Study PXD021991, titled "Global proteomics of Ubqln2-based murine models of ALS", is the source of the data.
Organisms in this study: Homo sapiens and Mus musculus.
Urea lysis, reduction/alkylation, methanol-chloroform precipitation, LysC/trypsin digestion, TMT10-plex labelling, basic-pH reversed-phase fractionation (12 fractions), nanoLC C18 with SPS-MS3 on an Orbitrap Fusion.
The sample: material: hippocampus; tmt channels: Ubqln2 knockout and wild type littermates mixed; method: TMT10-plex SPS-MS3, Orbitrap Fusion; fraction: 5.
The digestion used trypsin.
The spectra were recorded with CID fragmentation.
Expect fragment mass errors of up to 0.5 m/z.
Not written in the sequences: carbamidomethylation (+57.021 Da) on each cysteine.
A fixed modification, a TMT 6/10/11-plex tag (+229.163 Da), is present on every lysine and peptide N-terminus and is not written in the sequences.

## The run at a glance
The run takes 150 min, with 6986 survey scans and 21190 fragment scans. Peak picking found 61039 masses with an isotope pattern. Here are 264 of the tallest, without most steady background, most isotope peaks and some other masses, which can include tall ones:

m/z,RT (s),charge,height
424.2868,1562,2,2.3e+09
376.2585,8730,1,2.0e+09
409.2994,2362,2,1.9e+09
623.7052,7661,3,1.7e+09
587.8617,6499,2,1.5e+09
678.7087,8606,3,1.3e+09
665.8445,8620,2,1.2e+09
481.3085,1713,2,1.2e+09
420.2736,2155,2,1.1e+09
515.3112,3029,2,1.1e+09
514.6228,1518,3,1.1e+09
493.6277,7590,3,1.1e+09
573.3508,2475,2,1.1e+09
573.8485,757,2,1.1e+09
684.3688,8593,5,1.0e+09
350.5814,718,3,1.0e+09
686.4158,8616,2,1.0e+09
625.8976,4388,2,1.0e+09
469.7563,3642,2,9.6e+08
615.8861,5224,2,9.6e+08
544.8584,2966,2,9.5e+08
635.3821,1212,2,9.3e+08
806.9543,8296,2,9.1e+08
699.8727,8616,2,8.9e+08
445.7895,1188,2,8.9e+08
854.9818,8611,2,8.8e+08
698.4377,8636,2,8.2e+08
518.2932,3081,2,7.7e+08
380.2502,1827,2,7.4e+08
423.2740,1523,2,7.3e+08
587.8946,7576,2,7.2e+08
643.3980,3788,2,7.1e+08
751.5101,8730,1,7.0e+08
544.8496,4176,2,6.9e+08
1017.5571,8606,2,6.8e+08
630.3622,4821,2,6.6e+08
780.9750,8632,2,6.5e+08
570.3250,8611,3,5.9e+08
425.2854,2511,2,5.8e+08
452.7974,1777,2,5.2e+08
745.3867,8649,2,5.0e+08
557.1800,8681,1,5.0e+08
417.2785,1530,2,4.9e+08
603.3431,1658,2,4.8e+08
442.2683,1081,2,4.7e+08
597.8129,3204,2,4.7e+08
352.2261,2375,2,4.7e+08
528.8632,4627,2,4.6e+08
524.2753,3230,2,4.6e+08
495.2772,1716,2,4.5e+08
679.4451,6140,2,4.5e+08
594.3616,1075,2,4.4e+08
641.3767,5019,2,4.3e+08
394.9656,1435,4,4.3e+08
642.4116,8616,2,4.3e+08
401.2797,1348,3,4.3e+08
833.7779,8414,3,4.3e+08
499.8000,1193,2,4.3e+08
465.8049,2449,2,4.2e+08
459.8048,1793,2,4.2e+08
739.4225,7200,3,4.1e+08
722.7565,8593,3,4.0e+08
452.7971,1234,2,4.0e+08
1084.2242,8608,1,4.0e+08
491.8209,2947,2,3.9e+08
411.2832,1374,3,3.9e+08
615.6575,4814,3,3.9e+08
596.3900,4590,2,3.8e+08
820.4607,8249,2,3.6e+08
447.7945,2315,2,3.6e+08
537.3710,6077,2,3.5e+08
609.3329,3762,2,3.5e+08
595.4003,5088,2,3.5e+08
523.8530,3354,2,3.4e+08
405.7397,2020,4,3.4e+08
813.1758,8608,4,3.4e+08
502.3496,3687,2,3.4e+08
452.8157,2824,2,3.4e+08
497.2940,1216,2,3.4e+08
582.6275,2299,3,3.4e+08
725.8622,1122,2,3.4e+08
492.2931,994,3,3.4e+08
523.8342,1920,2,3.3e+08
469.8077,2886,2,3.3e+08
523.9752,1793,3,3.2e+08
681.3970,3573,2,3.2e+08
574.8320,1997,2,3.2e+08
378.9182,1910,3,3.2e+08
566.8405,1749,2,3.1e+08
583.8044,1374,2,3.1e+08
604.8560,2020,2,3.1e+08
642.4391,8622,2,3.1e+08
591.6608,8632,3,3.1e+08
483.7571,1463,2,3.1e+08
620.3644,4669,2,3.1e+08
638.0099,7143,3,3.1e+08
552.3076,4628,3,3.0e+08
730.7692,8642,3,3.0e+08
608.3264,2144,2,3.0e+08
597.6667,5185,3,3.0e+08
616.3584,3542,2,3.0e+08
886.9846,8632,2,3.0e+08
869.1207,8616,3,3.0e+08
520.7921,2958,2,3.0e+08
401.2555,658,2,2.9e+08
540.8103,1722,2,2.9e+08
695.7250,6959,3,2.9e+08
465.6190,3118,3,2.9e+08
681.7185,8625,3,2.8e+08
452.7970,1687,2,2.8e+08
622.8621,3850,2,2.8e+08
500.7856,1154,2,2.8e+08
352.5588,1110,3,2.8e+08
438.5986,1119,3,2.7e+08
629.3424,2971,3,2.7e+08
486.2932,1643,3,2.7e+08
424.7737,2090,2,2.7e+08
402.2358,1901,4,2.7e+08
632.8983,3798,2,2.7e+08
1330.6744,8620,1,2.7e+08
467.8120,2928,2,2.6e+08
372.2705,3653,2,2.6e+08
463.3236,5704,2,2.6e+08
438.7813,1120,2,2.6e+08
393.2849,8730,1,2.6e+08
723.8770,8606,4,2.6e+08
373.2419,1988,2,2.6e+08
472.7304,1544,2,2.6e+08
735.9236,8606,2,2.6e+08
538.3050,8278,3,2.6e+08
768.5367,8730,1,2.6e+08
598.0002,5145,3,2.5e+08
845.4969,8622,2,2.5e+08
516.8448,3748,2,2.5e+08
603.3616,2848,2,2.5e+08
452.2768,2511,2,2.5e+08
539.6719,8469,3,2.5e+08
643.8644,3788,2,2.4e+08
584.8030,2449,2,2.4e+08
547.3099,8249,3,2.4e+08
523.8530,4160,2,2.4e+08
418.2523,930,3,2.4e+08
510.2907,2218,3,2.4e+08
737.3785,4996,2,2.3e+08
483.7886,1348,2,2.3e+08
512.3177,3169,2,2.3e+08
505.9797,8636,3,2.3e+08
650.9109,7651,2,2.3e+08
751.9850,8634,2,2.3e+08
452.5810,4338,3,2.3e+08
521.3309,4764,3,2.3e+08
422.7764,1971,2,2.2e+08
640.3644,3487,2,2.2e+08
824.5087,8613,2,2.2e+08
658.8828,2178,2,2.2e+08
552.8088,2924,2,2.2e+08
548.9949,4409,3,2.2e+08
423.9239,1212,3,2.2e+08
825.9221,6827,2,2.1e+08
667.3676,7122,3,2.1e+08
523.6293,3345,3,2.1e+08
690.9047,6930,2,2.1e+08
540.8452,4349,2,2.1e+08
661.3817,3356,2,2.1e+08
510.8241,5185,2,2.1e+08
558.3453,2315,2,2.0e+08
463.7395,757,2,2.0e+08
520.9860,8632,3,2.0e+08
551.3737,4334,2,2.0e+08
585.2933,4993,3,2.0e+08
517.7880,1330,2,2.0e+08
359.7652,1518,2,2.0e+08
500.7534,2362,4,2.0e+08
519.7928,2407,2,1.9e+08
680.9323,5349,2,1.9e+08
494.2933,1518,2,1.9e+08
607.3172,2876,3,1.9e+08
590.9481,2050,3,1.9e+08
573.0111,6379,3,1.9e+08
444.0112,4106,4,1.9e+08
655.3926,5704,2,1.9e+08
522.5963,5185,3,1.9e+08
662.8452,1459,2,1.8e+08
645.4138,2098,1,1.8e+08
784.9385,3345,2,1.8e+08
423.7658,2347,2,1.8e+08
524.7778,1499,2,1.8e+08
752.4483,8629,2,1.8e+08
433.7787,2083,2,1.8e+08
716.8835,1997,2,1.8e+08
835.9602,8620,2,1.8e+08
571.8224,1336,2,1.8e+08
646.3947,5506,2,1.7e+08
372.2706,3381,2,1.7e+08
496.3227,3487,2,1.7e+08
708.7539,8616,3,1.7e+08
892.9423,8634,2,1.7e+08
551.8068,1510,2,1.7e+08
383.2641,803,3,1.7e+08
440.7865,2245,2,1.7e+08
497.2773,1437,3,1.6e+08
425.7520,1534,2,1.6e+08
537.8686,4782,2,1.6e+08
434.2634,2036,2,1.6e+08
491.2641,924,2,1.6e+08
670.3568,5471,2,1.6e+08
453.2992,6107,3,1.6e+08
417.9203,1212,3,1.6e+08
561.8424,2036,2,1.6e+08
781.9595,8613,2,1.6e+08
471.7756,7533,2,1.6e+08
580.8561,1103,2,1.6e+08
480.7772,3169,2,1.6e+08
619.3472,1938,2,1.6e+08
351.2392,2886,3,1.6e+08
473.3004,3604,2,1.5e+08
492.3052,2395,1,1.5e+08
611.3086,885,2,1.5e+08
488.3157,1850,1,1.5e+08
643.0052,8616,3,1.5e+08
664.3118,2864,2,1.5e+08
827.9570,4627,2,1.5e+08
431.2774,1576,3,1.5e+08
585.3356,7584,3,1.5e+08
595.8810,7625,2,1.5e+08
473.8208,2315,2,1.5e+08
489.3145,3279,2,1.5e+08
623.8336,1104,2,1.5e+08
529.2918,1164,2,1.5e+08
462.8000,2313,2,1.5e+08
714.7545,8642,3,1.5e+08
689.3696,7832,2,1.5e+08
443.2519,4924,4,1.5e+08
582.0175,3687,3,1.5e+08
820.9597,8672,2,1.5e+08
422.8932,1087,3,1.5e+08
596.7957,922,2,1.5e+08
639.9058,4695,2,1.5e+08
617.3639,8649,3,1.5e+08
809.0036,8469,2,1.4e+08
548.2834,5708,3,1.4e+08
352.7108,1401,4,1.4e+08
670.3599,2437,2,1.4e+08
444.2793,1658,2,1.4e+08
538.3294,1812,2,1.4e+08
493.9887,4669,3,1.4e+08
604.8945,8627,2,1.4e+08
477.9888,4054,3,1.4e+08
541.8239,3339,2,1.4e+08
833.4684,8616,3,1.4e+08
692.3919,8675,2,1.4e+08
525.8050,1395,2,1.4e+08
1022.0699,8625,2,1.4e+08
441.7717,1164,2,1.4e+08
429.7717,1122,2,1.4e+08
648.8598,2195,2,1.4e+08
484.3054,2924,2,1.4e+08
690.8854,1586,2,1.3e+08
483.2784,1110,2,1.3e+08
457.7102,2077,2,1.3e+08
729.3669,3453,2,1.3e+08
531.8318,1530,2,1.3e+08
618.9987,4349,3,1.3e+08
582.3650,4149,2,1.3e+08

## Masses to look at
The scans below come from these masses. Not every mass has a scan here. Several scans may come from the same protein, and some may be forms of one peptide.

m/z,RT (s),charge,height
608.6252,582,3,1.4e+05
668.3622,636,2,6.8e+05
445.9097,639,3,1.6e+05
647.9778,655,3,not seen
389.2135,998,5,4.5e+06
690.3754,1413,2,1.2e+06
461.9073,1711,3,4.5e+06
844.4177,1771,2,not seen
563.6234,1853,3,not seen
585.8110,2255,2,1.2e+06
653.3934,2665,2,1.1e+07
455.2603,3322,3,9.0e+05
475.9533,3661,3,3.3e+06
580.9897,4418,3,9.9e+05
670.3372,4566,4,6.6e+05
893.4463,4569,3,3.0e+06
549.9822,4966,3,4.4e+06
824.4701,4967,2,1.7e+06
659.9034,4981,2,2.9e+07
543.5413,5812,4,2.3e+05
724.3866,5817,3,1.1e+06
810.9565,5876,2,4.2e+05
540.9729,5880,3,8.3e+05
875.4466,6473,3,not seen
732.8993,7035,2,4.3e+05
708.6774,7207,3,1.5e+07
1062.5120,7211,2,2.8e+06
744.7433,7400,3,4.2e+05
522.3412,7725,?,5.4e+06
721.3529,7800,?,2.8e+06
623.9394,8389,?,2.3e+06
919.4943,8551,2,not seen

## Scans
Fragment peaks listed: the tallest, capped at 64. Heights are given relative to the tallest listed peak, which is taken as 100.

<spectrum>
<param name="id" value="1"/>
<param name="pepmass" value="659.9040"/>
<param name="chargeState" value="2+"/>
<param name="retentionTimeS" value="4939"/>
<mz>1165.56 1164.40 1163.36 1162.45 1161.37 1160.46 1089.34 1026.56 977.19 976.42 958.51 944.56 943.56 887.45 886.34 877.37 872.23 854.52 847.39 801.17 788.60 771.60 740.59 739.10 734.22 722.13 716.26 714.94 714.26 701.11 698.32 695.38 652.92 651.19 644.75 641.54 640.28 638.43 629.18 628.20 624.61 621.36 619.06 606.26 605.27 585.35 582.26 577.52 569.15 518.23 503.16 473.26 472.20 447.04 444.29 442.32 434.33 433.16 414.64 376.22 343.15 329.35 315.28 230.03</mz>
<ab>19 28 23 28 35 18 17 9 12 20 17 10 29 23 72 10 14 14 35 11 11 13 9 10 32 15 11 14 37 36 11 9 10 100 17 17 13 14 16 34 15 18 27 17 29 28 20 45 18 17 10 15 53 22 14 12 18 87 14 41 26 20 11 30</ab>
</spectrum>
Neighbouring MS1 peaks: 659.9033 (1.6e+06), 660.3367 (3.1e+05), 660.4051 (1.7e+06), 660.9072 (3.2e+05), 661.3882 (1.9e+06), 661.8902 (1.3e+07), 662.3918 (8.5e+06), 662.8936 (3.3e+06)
Assignments:
ion	m/z
y1 +K	376.22
y3 +AA	518.23
y4 +S	605.27
y5 +E	734.22
y6 +L	847.39
y7 +E	976.42
b1 +L	343.15
b2 +E	472.20
b3 +L	585.35
b4 +E	714.26
b7 +SAA	943.56
a2	444.29
p-H2O^2	651.19
b2 isotope	473.26
b7 isotope	944.56
Likeliest peptide: LELESAAK - secure, 99%

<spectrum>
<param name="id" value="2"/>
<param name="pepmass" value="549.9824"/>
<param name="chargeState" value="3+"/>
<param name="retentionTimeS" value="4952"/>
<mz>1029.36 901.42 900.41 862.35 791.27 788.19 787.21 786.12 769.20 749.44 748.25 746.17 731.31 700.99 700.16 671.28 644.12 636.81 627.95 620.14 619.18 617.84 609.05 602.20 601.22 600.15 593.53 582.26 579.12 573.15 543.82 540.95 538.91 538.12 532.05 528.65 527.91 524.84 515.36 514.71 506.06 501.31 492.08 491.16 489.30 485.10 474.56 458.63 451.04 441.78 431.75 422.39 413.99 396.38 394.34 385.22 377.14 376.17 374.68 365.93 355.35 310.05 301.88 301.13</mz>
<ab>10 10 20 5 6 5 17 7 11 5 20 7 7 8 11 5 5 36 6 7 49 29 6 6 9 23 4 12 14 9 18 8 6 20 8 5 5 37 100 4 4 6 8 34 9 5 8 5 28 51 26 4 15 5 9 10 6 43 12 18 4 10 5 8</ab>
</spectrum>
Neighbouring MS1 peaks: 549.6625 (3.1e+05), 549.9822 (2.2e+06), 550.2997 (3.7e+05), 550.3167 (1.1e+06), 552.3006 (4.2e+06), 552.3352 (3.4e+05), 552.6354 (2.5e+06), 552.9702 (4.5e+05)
Assignments:
ion	m/z
y1 +K	376.17
y2 +D	491.16
y3 +Q	619.18
y3^2	310.05
y4 +E	748.25
y4^2	374.68
y6^2 +SL	474.56
b5	700.16
b6 +S	787.21
b6^2	394.34
b7 +L	900.41
b7^2	451.04
b8 +E	1029.36
b8^2	515.36
b9^2 +Q	579.12
b10^2 +D	636.81
y4-NH3	731.31
b6-H2O^2	385.22
b7-H2O^2	441.78
p-H2O^3	543.82
y1 isotope	377.14
y2 isotope	492.08
y3 isotope	620.14
y4 isotope	749.44
b6 isotope	788.19
b7 isotope	901.42
Likeliest peptide: LNATASLEQDK - secure, 99%

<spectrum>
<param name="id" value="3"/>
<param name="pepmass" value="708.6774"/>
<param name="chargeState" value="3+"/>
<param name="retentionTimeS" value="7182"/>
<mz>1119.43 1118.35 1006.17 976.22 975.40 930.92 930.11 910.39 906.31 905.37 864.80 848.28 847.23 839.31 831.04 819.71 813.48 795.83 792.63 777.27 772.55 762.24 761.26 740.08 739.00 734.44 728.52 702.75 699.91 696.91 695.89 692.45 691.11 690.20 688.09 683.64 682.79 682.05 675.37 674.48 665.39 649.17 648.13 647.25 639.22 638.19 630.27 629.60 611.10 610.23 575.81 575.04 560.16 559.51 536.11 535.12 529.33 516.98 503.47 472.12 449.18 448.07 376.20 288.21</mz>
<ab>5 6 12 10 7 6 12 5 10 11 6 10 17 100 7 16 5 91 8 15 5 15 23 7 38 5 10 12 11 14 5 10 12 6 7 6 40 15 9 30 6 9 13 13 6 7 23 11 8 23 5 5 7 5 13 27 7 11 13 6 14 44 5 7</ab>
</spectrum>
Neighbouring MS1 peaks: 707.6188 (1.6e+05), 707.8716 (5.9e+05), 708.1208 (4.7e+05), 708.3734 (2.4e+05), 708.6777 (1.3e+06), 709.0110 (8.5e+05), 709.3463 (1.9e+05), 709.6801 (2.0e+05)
Assignments:
ion	m/z
y2 +LR	288.21
y3 +C	448.07
y4 +S	535.12
y6 +EI	777.27
y8 +GA	905.37
y10^2 +LT	560.16
y12^2 +DE	682.79
b2 +LE	472.12
b4 +CE	761.26
b7 +DEL	1118.35
b8^2 +T	610.23
b10^2 +GA	674.48
b11^2 +E	739.00
b12^2 +I	795.83
b13^2 +S	839.31
b15^2 +CL	975.40
p-H2O^3	702.75
y3 isotope	449.18
y4 isotope	536.11
Likeliest peptide: LECEDELTGAEISCLR - secure, 99%

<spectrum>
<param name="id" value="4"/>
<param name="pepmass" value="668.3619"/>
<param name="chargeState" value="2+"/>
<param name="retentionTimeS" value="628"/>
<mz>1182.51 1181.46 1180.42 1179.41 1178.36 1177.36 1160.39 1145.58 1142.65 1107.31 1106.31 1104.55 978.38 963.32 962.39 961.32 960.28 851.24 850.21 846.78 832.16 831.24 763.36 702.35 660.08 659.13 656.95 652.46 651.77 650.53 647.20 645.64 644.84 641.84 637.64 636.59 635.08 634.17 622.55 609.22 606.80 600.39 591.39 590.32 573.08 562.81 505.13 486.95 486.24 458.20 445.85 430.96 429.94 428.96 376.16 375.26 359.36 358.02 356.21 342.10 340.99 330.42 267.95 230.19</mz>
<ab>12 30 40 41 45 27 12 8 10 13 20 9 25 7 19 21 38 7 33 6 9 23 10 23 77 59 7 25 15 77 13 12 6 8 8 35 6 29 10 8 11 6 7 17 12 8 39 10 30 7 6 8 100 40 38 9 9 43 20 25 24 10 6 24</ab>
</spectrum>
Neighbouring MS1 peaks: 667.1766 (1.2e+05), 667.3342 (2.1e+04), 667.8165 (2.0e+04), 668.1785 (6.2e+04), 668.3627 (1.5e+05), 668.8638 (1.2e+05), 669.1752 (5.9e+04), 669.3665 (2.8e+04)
Assignments:
ion	m/z
y1 +K	376.16
y2 +E	505.13
y3 +E	634.17
y4 +E	763.36
y5 +S	850.21
y6 +Q	978.38
b1 +Q	358.02
b2 +Q	486.24
b3 +S	573.08
b4 +E	702.35
b5 +E	831.24
b6 +E	960.28
a2	458.20
p-H2O^2	659.13
y3 isotope	635.08
b5 isotope	832.16
y5 isotope	851.24
Likeliest peptide: QQSEEEK - secure, 99%

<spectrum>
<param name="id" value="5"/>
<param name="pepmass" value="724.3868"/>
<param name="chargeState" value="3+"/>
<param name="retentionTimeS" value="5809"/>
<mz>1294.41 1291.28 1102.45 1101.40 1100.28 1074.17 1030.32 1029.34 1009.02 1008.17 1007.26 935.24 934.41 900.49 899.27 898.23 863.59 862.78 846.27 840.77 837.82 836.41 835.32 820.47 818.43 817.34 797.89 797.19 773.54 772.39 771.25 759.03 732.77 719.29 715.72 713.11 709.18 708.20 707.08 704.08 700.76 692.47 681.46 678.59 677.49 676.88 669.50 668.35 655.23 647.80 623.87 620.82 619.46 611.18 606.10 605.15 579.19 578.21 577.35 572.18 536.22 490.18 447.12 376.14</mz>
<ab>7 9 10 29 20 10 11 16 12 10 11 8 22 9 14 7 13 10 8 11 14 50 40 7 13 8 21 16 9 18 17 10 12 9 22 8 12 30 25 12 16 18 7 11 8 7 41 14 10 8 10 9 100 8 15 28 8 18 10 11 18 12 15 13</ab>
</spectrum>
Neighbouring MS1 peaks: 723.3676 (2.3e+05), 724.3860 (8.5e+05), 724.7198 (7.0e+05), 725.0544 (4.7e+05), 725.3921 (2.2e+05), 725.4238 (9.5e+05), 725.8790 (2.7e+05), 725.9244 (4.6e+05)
Assignments:
ion	m/z
y1 +K	376.14
y2 +A	447.12
y3 +M	578.21
y4 +E	707.08
y5 +Q	835.32
y6 +V	934.41
y7^2 +H	536.22
y10^2 +EEA	700.76
y14^3	605.15
b5	771.25
b7 +EE	1029.34
b9^2 +AH	619.46
b11^2 +VQ	732.77
b12^2 +E	797.19
b13^2 +M	862.78
y5-H2O	817.34
y8^2 or y13^3	572.18
y3 isotope	579.19
y6 isotope	935.24
b7 isotope	1030.32
Likeliest peptide: EVVVDEEAHVQEMAK - secure, 99%

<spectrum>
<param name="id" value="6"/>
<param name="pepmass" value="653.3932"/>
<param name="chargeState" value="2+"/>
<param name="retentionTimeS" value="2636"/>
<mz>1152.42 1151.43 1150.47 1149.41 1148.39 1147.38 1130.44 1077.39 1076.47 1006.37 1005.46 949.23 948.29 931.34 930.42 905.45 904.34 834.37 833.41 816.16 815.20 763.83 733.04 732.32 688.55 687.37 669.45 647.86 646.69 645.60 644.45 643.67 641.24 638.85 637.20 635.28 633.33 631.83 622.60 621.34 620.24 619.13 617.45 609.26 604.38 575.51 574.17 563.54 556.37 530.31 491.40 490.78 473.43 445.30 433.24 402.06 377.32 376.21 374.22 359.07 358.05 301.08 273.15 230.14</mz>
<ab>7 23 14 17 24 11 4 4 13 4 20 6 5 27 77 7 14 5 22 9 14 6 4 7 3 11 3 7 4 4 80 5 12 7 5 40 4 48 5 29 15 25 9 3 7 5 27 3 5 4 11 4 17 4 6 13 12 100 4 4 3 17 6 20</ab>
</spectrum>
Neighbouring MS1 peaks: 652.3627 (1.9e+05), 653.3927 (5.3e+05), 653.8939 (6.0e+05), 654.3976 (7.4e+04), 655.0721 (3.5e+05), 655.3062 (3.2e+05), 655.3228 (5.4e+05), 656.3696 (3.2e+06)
Assignments:
ion	m/z
y1 +K	376.21
y2 +D	491.40
y3 +Q	619.13
y4 +L	732.32
y5 +T	833.41
y6 +A	904.34
y7 +T	1005.46
b1 +A	301.08
b2 +T	402.06
b4 +AT	574.17
b5 +L	687.37
b6 +Q	815.20
b7 +D	930.42
y1-NH3	359.07
a1	273.15
a2	374.22
a3	445.30
p-H2O^2	644.45
y1 isotope	377.32
b5 isotope	688.55
b6 isotope	816.16
y5 isotope	834.37
y6 isotope	905.45
b7 isotope	931.34
y7 isotope	1006.37
Likeliest peptide: ATATLQDK - secure, 99%

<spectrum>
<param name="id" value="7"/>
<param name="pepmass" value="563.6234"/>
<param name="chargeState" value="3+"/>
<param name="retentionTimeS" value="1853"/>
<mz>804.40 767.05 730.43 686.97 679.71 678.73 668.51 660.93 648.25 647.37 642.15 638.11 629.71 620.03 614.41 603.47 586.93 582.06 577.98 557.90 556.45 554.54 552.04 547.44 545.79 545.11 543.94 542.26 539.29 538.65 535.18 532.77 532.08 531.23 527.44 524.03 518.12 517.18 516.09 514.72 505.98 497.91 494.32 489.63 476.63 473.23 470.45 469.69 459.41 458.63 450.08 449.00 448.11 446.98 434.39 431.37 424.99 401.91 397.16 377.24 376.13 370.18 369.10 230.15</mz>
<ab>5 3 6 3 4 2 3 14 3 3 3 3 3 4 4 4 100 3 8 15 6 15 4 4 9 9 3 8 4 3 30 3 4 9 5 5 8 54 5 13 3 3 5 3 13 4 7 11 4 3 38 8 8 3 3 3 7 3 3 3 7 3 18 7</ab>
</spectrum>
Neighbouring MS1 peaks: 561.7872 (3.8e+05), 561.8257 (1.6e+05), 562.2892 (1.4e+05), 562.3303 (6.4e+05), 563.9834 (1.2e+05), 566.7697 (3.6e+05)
Assignments:
ion	m/z
y3 +PPR	369.10
y7	804.40
y11^2	586.93
y13^3 +GD	449.00
b3 +DGD	517.18
b4 +P	614.41
b9^2	535.18
b11^2 +NH	660.93
b8-H2O^2	469.69
p-H2O^3	557.90
y3 isotope	370.18
b3 isotope	518.12
Likeliest peptide: DGDPPSSALNHPPR - probable, 95%

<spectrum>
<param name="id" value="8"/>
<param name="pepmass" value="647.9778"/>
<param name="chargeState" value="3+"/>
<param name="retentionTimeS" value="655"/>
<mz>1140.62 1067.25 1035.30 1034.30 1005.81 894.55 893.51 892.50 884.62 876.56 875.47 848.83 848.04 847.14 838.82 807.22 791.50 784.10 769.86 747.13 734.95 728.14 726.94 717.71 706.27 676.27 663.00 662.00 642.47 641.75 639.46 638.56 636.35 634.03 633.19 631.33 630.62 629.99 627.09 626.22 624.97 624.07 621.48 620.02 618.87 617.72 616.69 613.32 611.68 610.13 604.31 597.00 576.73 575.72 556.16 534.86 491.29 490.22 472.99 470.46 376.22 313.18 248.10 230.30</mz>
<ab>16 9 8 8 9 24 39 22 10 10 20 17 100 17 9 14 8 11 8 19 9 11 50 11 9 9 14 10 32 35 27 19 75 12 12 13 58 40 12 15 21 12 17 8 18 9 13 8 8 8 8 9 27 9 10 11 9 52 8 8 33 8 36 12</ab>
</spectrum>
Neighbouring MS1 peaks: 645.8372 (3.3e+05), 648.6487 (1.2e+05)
Assignments:
ion	m/z
y1 +K	376.22
y2 +N	490.22
y4 +GE	676.27
y7 +EM[Oxidation]D	1067.25
b5	747.13
b6 +Q	875.47
b11^2	726.94
b11-H2O^2	717.71
b10^2 or y9^2	662.00
p-H2O^3	641.75
y2 isotope	491.29
b6 isotope	876.56
Likeliest peptide: SQSSQQEM[Oxidation]DGENK - secure, 99%

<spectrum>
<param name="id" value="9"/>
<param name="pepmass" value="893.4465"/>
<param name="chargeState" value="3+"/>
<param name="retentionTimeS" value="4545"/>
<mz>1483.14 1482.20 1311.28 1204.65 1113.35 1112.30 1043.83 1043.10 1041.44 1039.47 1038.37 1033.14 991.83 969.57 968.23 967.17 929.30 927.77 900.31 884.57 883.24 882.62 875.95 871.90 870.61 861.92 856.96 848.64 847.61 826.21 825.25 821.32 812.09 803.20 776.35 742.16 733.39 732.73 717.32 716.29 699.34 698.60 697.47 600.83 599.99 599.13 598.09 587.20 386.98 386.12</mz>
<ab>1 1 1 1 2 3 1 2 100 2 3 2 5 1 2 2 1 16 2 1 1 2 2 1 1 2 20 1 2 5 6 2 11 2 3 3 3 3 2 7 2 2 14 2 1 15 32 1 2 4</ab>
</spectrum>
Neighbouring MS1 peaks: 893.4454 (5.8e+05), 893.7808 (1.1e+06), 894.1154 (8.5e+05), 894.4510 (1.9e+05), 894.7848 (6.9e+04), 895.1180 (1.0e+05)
Assignments:
ion	m/z
y4	386.12
y6 +PD	598.09
y8 +QV	825.25
y10 +AA	967.17
y11 +A	1038.37
b5	716.29
b9	1112.30
b13^2	742.16
b18^2	927.77
b19^2 +Q	991.83
b20^2 +V	1041.44
b13-H2O^2	732.73
b14-H2O^2	776.35
b15-H2O^2	812.09
y7 or b12-H2O^2	697.47
y6 isotope	599.13
b5 isotope	717.32
y11 isotope	1039.47
b9 isotope	1113.35
Likeliest peptide: AGTQEPSPDPTTASAAAAQVPDGGPR - probable, 90%

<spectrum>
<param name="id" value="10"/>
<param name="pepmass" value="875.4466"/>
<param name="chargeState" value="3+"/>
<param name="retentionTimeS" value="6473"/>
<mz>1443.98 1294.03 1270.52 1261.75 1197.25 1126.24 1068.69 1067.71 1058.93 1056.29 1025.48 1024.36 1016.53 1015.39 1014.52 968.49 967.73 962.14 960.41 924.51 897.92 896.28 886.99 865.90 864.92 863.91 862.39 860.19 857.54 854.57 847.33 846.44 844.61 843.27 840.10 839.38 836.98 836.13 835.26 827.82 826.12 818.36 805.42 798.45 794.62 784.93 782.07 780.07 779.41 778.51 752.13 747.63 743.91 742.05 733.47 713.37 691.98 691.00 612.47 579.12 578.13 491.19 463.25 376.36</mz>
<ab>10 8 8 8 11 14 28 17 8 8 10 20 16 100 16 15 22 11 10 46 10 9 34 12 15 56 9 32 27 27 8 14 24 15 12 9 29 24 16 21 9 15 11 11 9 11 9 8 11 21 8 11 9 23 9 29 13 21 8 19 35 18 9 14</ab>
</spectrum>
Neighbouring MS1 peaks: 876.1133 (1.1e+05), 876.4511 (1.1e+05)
Assignments:
ion	m/z
y2 +DK	491.19
y3 +S	578.13
y5 +SL	778.51
y6 +G	835.26
b18^2	1024.36
b19^2 +S	1067.71
y6-NH3	818.36
b7-H2O	896.28
b12-H2O^2	713.37
b14-H2O^2	836.98
y5 isotope	779.41
Likeliest peptide: GPLNSESSNQSLCSVGSLSDK - probable, 90%

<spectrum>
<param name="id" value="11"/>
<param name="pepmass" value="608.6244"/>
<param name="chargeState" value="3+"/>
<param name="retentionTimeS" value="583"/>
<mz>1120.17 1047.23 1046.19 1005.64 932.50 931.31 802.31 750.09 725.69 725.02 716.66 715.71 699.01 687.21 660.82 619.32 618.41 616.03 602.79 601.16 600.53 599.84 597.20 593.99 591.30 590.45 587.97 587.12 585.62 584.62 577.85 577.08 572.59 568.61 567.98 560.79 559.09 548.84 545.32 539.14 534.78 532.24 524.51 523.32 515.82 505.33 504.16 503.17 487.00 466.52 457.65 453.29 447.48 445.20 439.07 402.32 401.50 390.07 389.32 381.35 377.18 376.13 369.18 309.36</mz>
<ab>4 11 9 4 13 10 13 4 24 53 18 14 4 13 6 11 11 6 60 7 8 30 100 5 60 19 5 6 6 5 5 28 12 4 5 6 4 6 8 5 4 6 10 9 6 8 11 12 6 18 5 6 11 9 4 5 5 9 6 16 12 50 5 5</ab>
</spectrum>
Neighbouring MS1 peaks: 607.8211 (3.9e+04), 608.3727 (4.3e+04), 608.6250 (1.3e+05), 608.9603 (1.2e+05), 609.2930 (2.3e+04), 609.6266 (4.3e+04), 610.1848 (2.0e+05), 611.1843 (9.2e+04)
Assignments:
ion	m/z
y1 +K	376.13
y2 +Q	504.16
y5^2 +DCN	447.48
b2 +SQ	445.20
b3 +N	559.09
b4 +Q	687.21
b5 +D	802.31
b5^2	401.50
b6 +E	931.31
b6^2	466.52
b7 +D	1046.19
b9^2 +CN	660.82
b10^2 +Q	725.02
b10-H2O^2	715.71
p-H2O^3	602.79
y1 isotope	377.18
Likeliest peptide: SQNQDEDCNQK - secure, 99%

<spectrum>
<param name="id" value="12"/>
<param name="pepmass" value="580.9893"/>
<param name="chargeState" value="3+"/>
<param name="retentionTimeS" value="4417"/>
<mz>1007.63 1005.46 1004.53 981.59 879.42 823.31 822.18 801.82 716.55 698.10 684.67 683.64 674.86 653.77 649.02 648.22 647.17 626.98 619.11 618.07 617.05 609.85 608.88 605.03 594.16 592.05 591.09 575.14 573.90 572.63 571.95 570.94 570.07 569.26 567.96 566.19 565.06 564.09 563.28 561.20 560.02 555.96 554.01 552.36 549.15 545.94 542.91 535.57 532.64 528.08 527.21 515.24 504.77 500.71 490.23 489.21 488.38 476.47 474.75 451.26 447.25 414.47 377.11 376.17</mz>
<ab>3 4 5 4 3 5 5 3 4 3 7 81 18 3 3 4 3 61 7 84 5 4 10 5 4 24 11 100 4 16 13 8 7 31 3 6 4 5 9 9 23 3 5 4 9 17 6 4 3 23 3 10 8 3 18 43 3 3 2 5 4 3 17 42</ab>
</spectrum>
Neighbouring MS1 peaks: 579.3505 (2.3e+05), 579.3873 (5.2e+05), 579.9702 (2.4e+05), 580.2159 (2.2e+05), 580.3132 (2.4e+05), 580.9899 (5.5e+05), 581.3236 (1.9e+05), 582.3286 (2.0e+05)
Assignments:
ion	m/z
y1 +K	376.17
y2 +L	489.21
y3 +A	560.02
y4 +S	647.17
b3 +DNI	571.95
b5 +SY	822.18
b6 +G	879.42
b9^2 +TNS	591.09
b10^2 +A	626.98
b11^2 +L	683.64
p-H2O^3	575.14
y2 isotope	490.23
y3 isotope	561.20
Likeliest peptide: DNISYGTNSALK - secure, 98%

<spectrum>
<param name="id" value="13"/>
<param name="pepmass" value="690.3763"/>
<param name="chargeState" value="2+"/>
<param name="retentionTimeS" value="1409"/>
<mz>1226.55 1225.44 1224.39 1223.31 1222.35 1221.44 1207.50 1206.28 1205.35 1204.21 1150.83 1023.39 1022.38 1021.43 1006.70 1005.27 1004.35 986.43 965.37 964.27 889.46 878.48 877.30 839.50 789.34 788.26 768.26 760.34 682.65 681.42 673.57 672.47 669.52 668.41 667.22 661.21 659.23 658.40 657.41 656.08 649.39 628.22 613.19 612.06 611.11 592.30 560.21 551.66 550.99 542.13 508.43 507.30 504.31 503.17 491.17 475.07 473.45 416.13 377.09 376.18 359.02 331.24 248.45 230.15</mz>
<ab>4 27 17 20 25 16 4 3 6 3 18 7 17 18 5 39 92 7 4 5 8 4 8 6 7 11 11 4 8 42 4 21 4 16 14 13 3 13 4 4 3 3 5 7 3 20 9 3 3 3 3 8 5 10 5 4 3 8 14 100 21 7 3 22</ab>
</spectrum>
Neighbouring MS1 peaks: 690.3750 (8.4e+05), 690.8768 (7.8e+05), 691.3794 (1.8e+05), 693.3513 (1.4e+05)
Assignments:
ion	m/z
y1 +K	376.18
y2 +D	491.17
y3 +T	592.30
y6 +GEV	877.30
y8 +GS	1021.43
b1 +E	359.02
b2 +G	416.13
b3 +S	503.17
b4 +G	560.21
b6 +EV	788.26
b7 +T	889.46
b8 +D	1004.35
b4-H2O	542.13
b8-H2O	986.43
a1	331.24
a5	661.21
a6	760.34
p-H2O^2	681.42
y1 isotope	377.09
b6 isotope	789.34
y6 isotope	878.48
b8 isotope	1005.27
Likeliest peptide: EGSGEVTDK - secure, 99%

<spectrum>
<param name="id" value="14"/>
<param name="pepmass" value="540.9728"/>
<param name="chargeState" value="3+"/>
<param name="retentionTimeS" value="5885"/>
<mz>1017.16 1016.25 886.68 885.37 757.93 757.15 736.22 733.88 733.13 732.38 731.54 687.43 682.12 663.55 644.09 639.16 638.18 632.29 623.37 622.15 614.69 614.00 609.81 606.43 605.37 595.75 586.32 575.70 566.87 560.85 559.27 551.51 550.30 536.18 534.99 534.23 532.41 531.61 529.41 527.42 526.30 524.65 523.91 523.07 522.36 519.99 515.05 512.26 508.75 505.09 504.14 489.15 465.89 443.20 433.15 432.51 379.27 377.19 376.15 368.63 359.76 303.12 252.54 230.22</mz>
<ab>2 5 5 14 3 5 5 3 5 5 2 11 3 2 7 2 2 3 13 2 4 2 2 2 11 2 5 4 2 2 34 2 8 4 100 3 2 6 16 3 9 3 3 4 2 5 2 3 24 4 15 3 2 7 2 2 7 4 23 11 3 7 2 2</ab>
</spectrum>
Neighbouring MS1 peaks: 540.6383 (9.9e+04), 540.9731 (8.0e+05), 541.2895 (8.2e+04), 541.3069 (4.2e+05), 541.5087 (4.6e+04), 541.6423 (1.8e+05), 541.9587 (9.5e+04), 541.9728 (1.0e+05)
Assignments:
ion	m/z
y1 +K	376.15
y2 +Q	504.14
y3 +T	605.37
y4 +M	736.22
y4^2	368.63
y5^2 +Q	432.51
y6^2 +I	489.15
b3 +IDA	529.41
b4 +D	644.09
b5 +I	757.15
b5^2	379.27
b6 +Q	885.37
b6^2	443.20
b7 +M	1016.25
b7^2	508.75
b8^2 +T	559.27
b9^2 +Q	623.37
p-H2O^3	534.99
y1 isotope	377.19
y2 isotope	505.09
y3 isotope	606.43
b7 isotope	1017.16
Likeliest peptide: IDADIQMTQK - secure, 99%

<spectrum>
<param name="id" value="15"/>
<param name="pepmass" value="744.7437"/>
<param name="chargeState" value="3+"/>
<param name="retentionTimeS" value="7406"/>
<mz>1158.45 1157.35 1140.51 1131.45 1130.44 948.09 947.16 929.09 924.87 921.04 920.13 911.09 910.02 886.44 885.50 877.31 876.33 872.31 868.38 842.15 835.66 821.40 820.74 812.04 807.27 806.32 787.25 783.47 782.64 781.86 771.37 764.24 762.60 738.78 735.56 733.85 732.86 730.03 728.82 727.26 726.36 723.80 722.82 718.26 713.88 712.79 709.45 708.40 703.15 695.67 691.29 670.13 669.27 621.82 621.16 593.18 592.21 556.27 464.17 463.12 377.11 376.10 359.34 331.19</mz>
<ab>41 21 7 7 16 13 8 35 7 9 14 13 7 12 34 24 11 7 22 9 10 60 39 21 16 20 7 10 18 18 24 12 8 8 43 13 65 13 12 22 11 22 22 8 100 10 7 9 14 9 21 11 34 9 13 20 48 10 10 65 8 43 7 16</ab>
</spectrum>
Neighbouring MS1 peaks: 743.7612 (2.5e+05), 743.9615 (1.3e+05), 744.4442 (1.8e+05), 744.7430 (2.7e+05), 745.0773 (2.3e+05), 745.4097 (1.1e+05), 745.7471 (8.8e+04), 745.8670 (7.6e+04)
Assignments:
ion	m/z
y1 +K	376.10
y2 +S	463.12
y3 +E	592.21
y4 +V	691.29
y5 +D	806.32
y6 +A	877.31
b4	556.27
b5 +L	669.27
b9	1140.51
b10^2 +T	621.16
b12^2 +NA	713.88
b13^2 +D	771.37
b14^2 +V	821.40
b15^2 +E	885.50
b16^2 +S	929.09
b14-H2O^2	812.04
b15-H2O^2	876.33
p-H2O^3	738.78
y1 isotope	377.11
y2 isotope	464.17
y3 isotope	593.18
b5 isotope	670.13
Likeliest peptide: AAALLLQN[Deamidated]DTNADVESK - favoured, 65%; else AAALLLQ[Deamidated]NDTNADVESK - outside chance, 20%; else AAALLLQNDTN[Deamidated]ADVESK - outside chance, 10%
Same sequence; the site is what is uncertain.

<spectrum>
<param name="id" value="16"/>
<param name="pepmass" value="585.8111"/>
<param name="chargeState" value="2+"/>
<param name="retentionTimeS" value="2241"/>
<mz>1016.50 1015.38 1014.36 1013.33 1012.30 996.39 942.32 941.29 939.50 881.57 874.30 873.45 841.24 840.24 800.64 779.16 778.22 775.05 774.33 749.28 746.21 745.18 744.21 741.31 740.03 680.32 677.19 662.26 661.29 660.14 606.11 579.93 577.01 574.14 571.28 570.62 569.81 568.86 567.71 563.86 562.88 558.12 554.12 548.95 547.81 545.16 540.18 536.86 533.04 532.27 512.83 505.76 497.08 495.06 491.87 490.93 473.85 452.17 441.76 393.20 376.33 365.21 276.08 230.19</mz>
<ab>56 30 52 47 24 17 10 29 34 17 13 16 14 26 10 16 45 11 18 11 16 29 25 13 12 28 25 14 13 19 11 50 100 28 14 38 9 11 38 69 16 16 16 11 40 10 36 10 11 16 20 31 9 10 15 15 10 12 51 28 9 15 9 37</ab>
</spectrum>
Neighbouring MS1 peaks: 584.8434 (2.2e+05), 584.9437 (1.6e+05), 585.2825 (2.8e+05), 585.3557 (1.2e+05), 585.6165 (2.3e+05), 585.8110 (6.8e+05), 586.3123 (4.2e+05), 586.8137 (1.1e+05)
Assignments:
ion	m/z
y6	677.19
y7 +T	778.22
b1 +Y	393.20
b4 +TSV	680.32
b5 +C	840.24
b6 +V	939.50
b7 +G	996.39
b4-H2O	662.26
a1	365.21
p-H2O^2	577.01
y7 isotope	779.16
b5 isotope	841.24
Likeliest peptide: YTSVCVGR - secure, 99%

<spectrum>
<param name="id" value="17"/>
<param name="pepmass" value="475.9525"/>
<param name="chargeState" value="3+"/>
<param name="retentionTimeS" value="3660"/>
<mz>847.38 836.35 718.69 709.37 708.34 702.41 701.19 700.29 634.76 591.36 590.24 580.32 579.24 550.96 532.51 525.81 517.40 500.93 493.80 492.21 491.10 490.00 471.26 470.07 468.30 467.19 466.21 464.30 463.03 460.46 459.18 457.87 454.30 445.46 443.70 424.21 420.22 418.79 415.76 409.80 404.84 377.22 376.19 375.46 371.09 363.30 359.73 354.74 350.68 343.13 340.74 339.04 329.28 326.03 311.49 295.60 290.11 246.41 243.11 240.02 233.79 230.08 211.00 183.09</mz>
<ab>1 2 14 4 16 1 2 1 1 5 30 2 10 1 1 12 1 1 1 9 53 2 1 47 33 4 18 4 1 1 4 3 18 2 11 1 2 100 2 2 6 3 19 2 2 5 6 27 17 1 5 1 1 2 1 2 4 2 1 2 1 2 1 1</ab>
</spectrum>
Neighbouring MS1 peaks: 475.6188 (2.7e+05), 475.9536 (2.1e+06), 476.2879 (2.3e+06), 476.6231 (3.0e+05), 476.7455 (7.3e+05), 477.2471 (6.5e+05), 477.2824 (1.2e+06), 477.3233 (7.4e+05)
Assignments:
ion	m/z
y1 +K	376.19
y2 +D	491.10
y3 +V	590.24
y4^2 +Q	359.73
b2 +VH	466.21
b3 +L	579.24
b3^2	290.11
b4 +E	708.34
b4^2	354.74
b5^2 +Q	418.79
b6^2 +V	468.30
b7^2 +D	525.81
y4-H2O^2	350.68
b6-H2O^2	459.18
p-H2O^3	470.07
y1 isotope	377.22
b2 isotope	467.19
y2 isotope	492.21
b3 isotope	580.32
y3 isotope	591.36
b4 isotope	709.37
Likeliest peptide: VHLEQVDK - secure, 99%

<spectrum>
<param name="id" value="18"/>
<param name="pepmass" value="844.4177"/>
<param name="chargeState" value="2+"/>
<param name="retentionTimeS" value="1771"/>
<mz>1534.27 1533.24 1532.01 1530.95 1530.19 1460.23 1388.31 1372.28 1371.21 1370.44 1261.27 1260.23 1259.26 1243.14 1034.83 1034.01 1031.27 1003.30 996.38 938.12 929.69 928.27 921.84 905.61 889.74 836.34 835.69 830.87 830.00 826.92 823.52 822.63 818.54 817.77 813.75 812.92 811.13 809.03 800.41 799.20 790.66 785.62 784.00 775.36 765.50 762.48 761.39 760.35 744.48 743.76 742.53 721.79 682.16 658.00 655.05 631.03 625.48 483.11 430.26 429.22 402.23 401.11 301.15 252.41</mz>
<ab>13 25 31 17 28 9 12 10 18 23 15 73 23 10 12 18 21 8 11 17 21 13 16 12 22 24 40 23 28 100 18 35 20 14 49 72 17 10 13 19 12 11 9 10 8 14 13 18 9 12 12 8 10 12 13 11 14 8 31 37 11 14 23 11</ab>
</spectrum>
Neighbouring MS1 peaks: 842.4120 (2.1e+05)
Assignments:
ion	m/z
y7	744.48
y11	1259.26
b1 +A	301.15
b2 +Q	429.22
b4 +PE	655.05
b7 +ECS	1031.27
y12-NH3	1370.44
a2	401.11
p-H2O^2	835.69
Likeliest peptide: AQPEECSPSGLQR - probable, 90%

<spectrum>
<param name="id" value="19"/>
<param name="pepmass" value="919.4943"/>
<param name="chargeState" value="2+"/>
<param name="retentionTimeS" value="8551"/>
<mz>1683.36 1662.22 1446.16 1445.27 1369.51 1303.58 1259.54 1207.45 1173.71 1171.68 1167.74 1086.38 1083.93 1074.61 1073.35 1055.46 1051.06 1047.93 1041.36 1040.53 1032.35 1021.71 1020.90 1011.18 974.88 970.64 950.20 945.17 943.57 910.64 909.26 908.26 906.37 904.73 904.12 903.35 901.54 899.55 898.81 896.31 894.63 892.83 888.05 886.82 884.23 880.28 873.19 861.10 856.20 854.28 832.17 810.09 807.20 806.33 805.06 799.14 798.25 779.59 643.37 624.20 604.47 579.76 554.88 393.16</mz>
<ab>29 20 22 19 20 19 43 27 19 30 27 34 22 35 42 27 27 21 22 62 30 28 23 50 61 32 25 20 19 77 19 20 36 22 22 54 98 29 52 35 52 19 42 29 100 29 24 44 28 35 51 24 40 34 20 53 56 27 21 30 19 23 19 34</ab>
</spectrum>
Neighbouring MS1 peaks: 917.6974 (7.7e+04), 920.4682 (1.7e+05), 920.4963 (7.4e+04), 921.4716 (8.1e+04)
Assignments:
ion	m/z
y5	604.47
y7 +PP	798.25
y9 +FQ	1073.35
y11 +SV	1259.54
b1 +Y	393.16
b7	1040.53
p-H2O^2	910.64
b7 isotope	1041.36
Likeliest peptide: YSVSVFQPPFQPGR - probable, 90%

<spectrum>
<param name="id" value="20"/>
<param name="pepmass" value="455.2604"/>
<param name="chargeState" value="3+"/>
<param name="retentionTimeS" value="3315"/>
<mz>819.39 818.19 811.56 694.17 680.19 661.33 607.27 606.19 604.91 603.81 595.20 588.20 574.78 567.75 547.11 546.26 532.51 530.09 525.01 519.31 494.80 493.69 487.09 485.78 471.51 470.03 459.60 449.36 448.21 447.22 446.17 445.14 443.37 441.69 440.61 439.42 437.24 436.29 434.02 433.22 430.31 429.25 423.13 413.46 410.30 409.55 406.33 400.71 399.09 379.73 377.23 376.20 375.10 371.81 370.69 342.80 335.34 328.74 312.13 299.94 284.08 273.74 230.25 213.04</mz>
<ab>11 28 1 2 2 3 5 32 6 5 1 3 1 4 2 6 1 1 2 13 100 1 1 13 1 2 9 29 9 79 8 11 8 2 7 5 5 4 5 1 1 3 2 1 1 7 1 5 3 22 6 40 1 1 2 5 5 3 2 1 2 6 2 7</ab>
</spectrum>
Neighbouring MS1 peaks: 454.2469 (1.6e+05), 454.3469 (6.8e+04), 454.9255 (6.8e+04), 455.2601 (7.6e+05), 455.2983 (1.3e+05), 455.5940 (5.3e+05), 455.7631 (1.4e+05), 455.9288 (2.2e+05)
Assignments:
ion	m/z
y1 +K	376.20
y2 +A	447.22
y3 +V	546.26
y4 +D	661.33
y5^2 +P	379.73
y6^2 +S	423.13
b3 +SAM	519.31
b4 +S	606.19
b6 +PD	818.19
b7^2 +V	459.60
b8^2 +A	494.80
y2-H2O	429.25
b4-H2O	588.20
b8-H2O^2	485.78
p-H2O^3	449.36
y1 isotope	377.23
y2 isotope	448.21
y3 isotope	547.11
b4 isotope	607.27
b6 isotope	819.39
Likeliest peptide: SAMSPDVAK - secure, 99%

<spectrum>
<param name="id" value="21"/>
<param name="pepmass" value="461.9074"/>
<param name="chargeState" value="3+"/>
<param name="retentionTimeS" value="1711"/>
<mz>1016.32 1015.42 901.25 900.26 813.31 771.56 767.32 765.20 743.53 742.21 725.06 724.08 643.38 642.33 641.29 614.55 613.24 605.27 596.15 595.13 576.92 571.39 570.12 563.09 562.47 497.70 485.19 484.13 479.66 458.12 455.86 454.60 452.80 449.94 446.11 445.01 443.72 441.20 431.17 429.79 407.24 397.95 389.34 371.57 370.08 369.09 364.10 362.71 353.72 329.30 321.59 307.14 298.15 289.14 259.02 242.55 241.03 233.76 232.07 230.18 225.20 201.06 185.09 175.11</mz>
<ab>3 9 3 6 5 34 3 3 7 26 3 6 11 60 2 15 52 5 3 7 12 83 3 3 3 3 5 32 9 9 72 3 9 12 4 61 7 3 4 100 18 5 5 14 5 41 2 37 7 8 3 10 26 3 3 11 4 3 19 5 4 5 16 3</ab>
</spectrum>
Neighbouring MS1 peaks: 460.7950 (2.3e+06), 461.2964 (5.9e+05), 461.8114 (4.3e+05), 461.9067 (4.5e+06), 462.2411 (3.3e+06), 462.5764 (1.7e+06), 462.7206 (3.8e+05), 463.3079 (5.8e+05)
Assignments:
ion	m/z
y1 +R	175.11
y2 +G	232.07
y3 +H	369.09
y3^2	185.09
y4 +D	484.13
y4^2	242.55
y5 +E	613.24
y5^2	307.14
y6 +E	742.21
y6^2	371.57
y7 +A	813.31
y7^2	407.24
b1 +V	329.30
b2 +E	458.12
b3 +L	571.39
b4 +A	642.33
b7 +EED	1015.42
b8^2 +H	576.92
b9^2 +G	605.27
y5-H2O^2	298.15
y6-H2O^2	362.71
p-H2O^3	455.86
y3 isotope	370.08
y4 isotope	485.19
b4 isotope	643.38
b7 isotope	1016.32
Likeliest peptide: VELAEEDHGR - secure, 99%

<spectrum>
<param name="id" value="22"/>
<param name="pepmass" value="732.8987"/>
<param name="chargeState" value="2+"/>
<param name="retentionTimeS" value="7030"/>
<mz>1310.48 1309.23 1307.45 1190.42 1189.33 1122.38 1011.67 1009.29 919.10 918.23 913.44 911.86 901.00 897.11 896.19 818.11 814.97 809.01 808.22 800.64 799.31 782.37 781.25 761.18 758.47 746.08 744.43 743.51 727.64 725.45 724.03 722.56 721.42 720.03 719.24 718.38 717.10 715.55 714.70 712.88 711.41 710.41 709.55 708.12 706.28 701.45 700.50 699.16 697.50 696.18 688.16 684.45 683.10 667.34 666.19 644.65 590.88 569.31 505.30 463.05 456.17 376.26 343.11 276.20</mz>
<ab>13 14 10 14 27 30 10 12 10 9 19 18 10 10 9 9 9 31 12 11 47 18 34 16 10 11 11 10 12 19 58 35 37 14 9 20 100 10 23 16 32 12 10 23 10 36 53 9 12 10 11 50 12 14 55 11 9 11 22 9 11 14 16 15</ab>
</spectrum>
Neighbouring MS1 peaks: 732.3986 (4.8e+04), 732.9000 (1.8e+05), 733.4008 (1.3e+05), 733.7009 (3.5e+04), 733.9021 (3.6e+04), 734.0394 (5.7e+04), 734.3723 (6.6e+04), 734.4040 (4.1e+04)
Assignments:
ion	m/z
y5	666.19
y6 +D	781.25
y7 +D	896.19
y8 +L	1009.29
y8^2	505.30
y9 +L	1122.38
b1 +I	343.11
b2 +L	456.17
b3 +L	569.31
b4 +D	684.45
b5 +D	799.31
b6 +N	913.44
p-H2O^2	724.03
y5 isotope	667.34
y6 isotope	782.37
Likeliest peptide: ILLDDNFETR - secure, 99%

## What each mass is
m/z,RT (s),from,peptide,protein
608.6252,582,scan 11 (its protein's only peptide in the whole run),SQNQDEDCNQK,Eif2ak4 (rests on one peptide)
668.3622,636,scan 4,QQSEEEK,Usp19
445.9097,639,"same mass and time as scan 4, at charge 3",QQSEEEK,Usp19
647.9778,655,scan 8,SQSSQQEM[Oxidation]DGENK,Golga4
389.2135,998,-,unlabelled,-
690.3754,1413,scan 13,EGSGEVTDK,Ank3
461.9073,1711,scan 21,VELAEEDHGR,Wnk2
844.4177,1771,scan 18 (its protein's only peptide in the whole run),AQPEECSPSGLQR,Kcnh7 (rests on one peptide)
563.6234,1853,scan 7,DGDPPSSALNHPPR,Ank3
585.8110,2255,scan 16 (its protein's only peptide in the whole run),YTSVCVGR,Rfesd (rests on one peptide)
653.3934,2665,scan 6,ATATLQDK,Ank3
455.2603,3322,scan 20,SAMSPDVAK,Ank3
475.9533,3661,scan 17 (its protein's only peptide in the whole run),VHLEQVDK,Unk (rests on one peptide)
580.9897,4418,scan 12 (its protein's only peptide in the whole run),DNISYGTNSALK,Fam81a (rests on one peptide)
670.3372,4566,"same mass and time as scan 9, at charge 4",AGTQEPSPDPTTASAAAAQVPDGGPR,a variant or close relative of Wnk2
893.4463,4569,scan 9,AGTQEPSPDPTTASAAAAQVPDGGPR,a variant or close relative of Wnk2
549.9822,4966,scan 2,LNATASLEQDK,Wfs1
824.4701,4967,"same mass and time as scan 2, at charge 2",LNATASLEQDK,Wfs1
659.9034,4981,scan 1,LELESAAK,Golga4
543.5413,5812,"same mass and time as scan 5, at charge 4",EVVVDEEAHVQEMAK,Fam185a
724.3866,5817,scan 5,EVVVDEEAHVQEMAK,Fam185a
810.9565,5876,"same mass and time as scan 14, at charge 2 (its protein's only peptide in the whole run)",IDADIQMTQK,Rabl2 (rests on one peptide)
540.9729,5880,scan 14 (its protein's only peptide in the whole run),IDADIQMTQK,Rabl2 (rests on one peptide)
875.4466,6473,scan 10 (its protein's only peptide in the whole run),GPLNSESSNQSLCSVGSLSDK,Tlk2 (rests on one peptide)
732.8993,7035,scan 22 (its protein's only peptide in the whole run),ILLDDNFETR,Pik3c2a (rests on one peptide)
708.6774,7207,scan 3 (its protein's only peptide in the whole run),LECEDELTGAEISCLR,Gucy1b1 (rests on one peptide)
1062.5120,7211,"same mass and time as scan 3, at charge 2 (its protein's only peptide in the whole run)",LECEDELTGAEISCLR,Gucy1b1 (rests on one peptide)
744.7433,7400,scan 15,AAALLLQN[Deamidated]DTNADVESK (site uncertain),Ank3
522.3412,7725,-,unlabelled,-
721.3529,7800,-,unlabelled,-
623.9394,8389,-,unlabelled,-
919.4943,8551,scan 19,YSVSVFQPPFQPGR,Usp19

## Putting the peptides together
- Scans 1 and 8: 2 peptides of Golgin subfamily A member 4 (Golga4, Q91VW5). These scans cover residues 1644-1651 and 1895-1907 of its 2238 residues.
- Scans 4 and 19: 2 peptides of Ubiquitin carboxyl-terminal hydrolase 19 (Usp19, Q3UJD6). These scans cover residues 840-846 and 908-921 of its 1360 residues.
- Scans 6, 7, 13, 15 and 20: 5 peptides of 480-kDa ankyrinG (Ank3, W6PPR4). These scans cover residues 217-233, 1736-1743, 2288-2296, 2927-2940 and 3707-3715 of its 4332 residues.
- Scans 9 and 21: 2 peptides of Serine/threonine-protein kinase WNK2 (Wnk2, Q3UH66) or of its close relatives.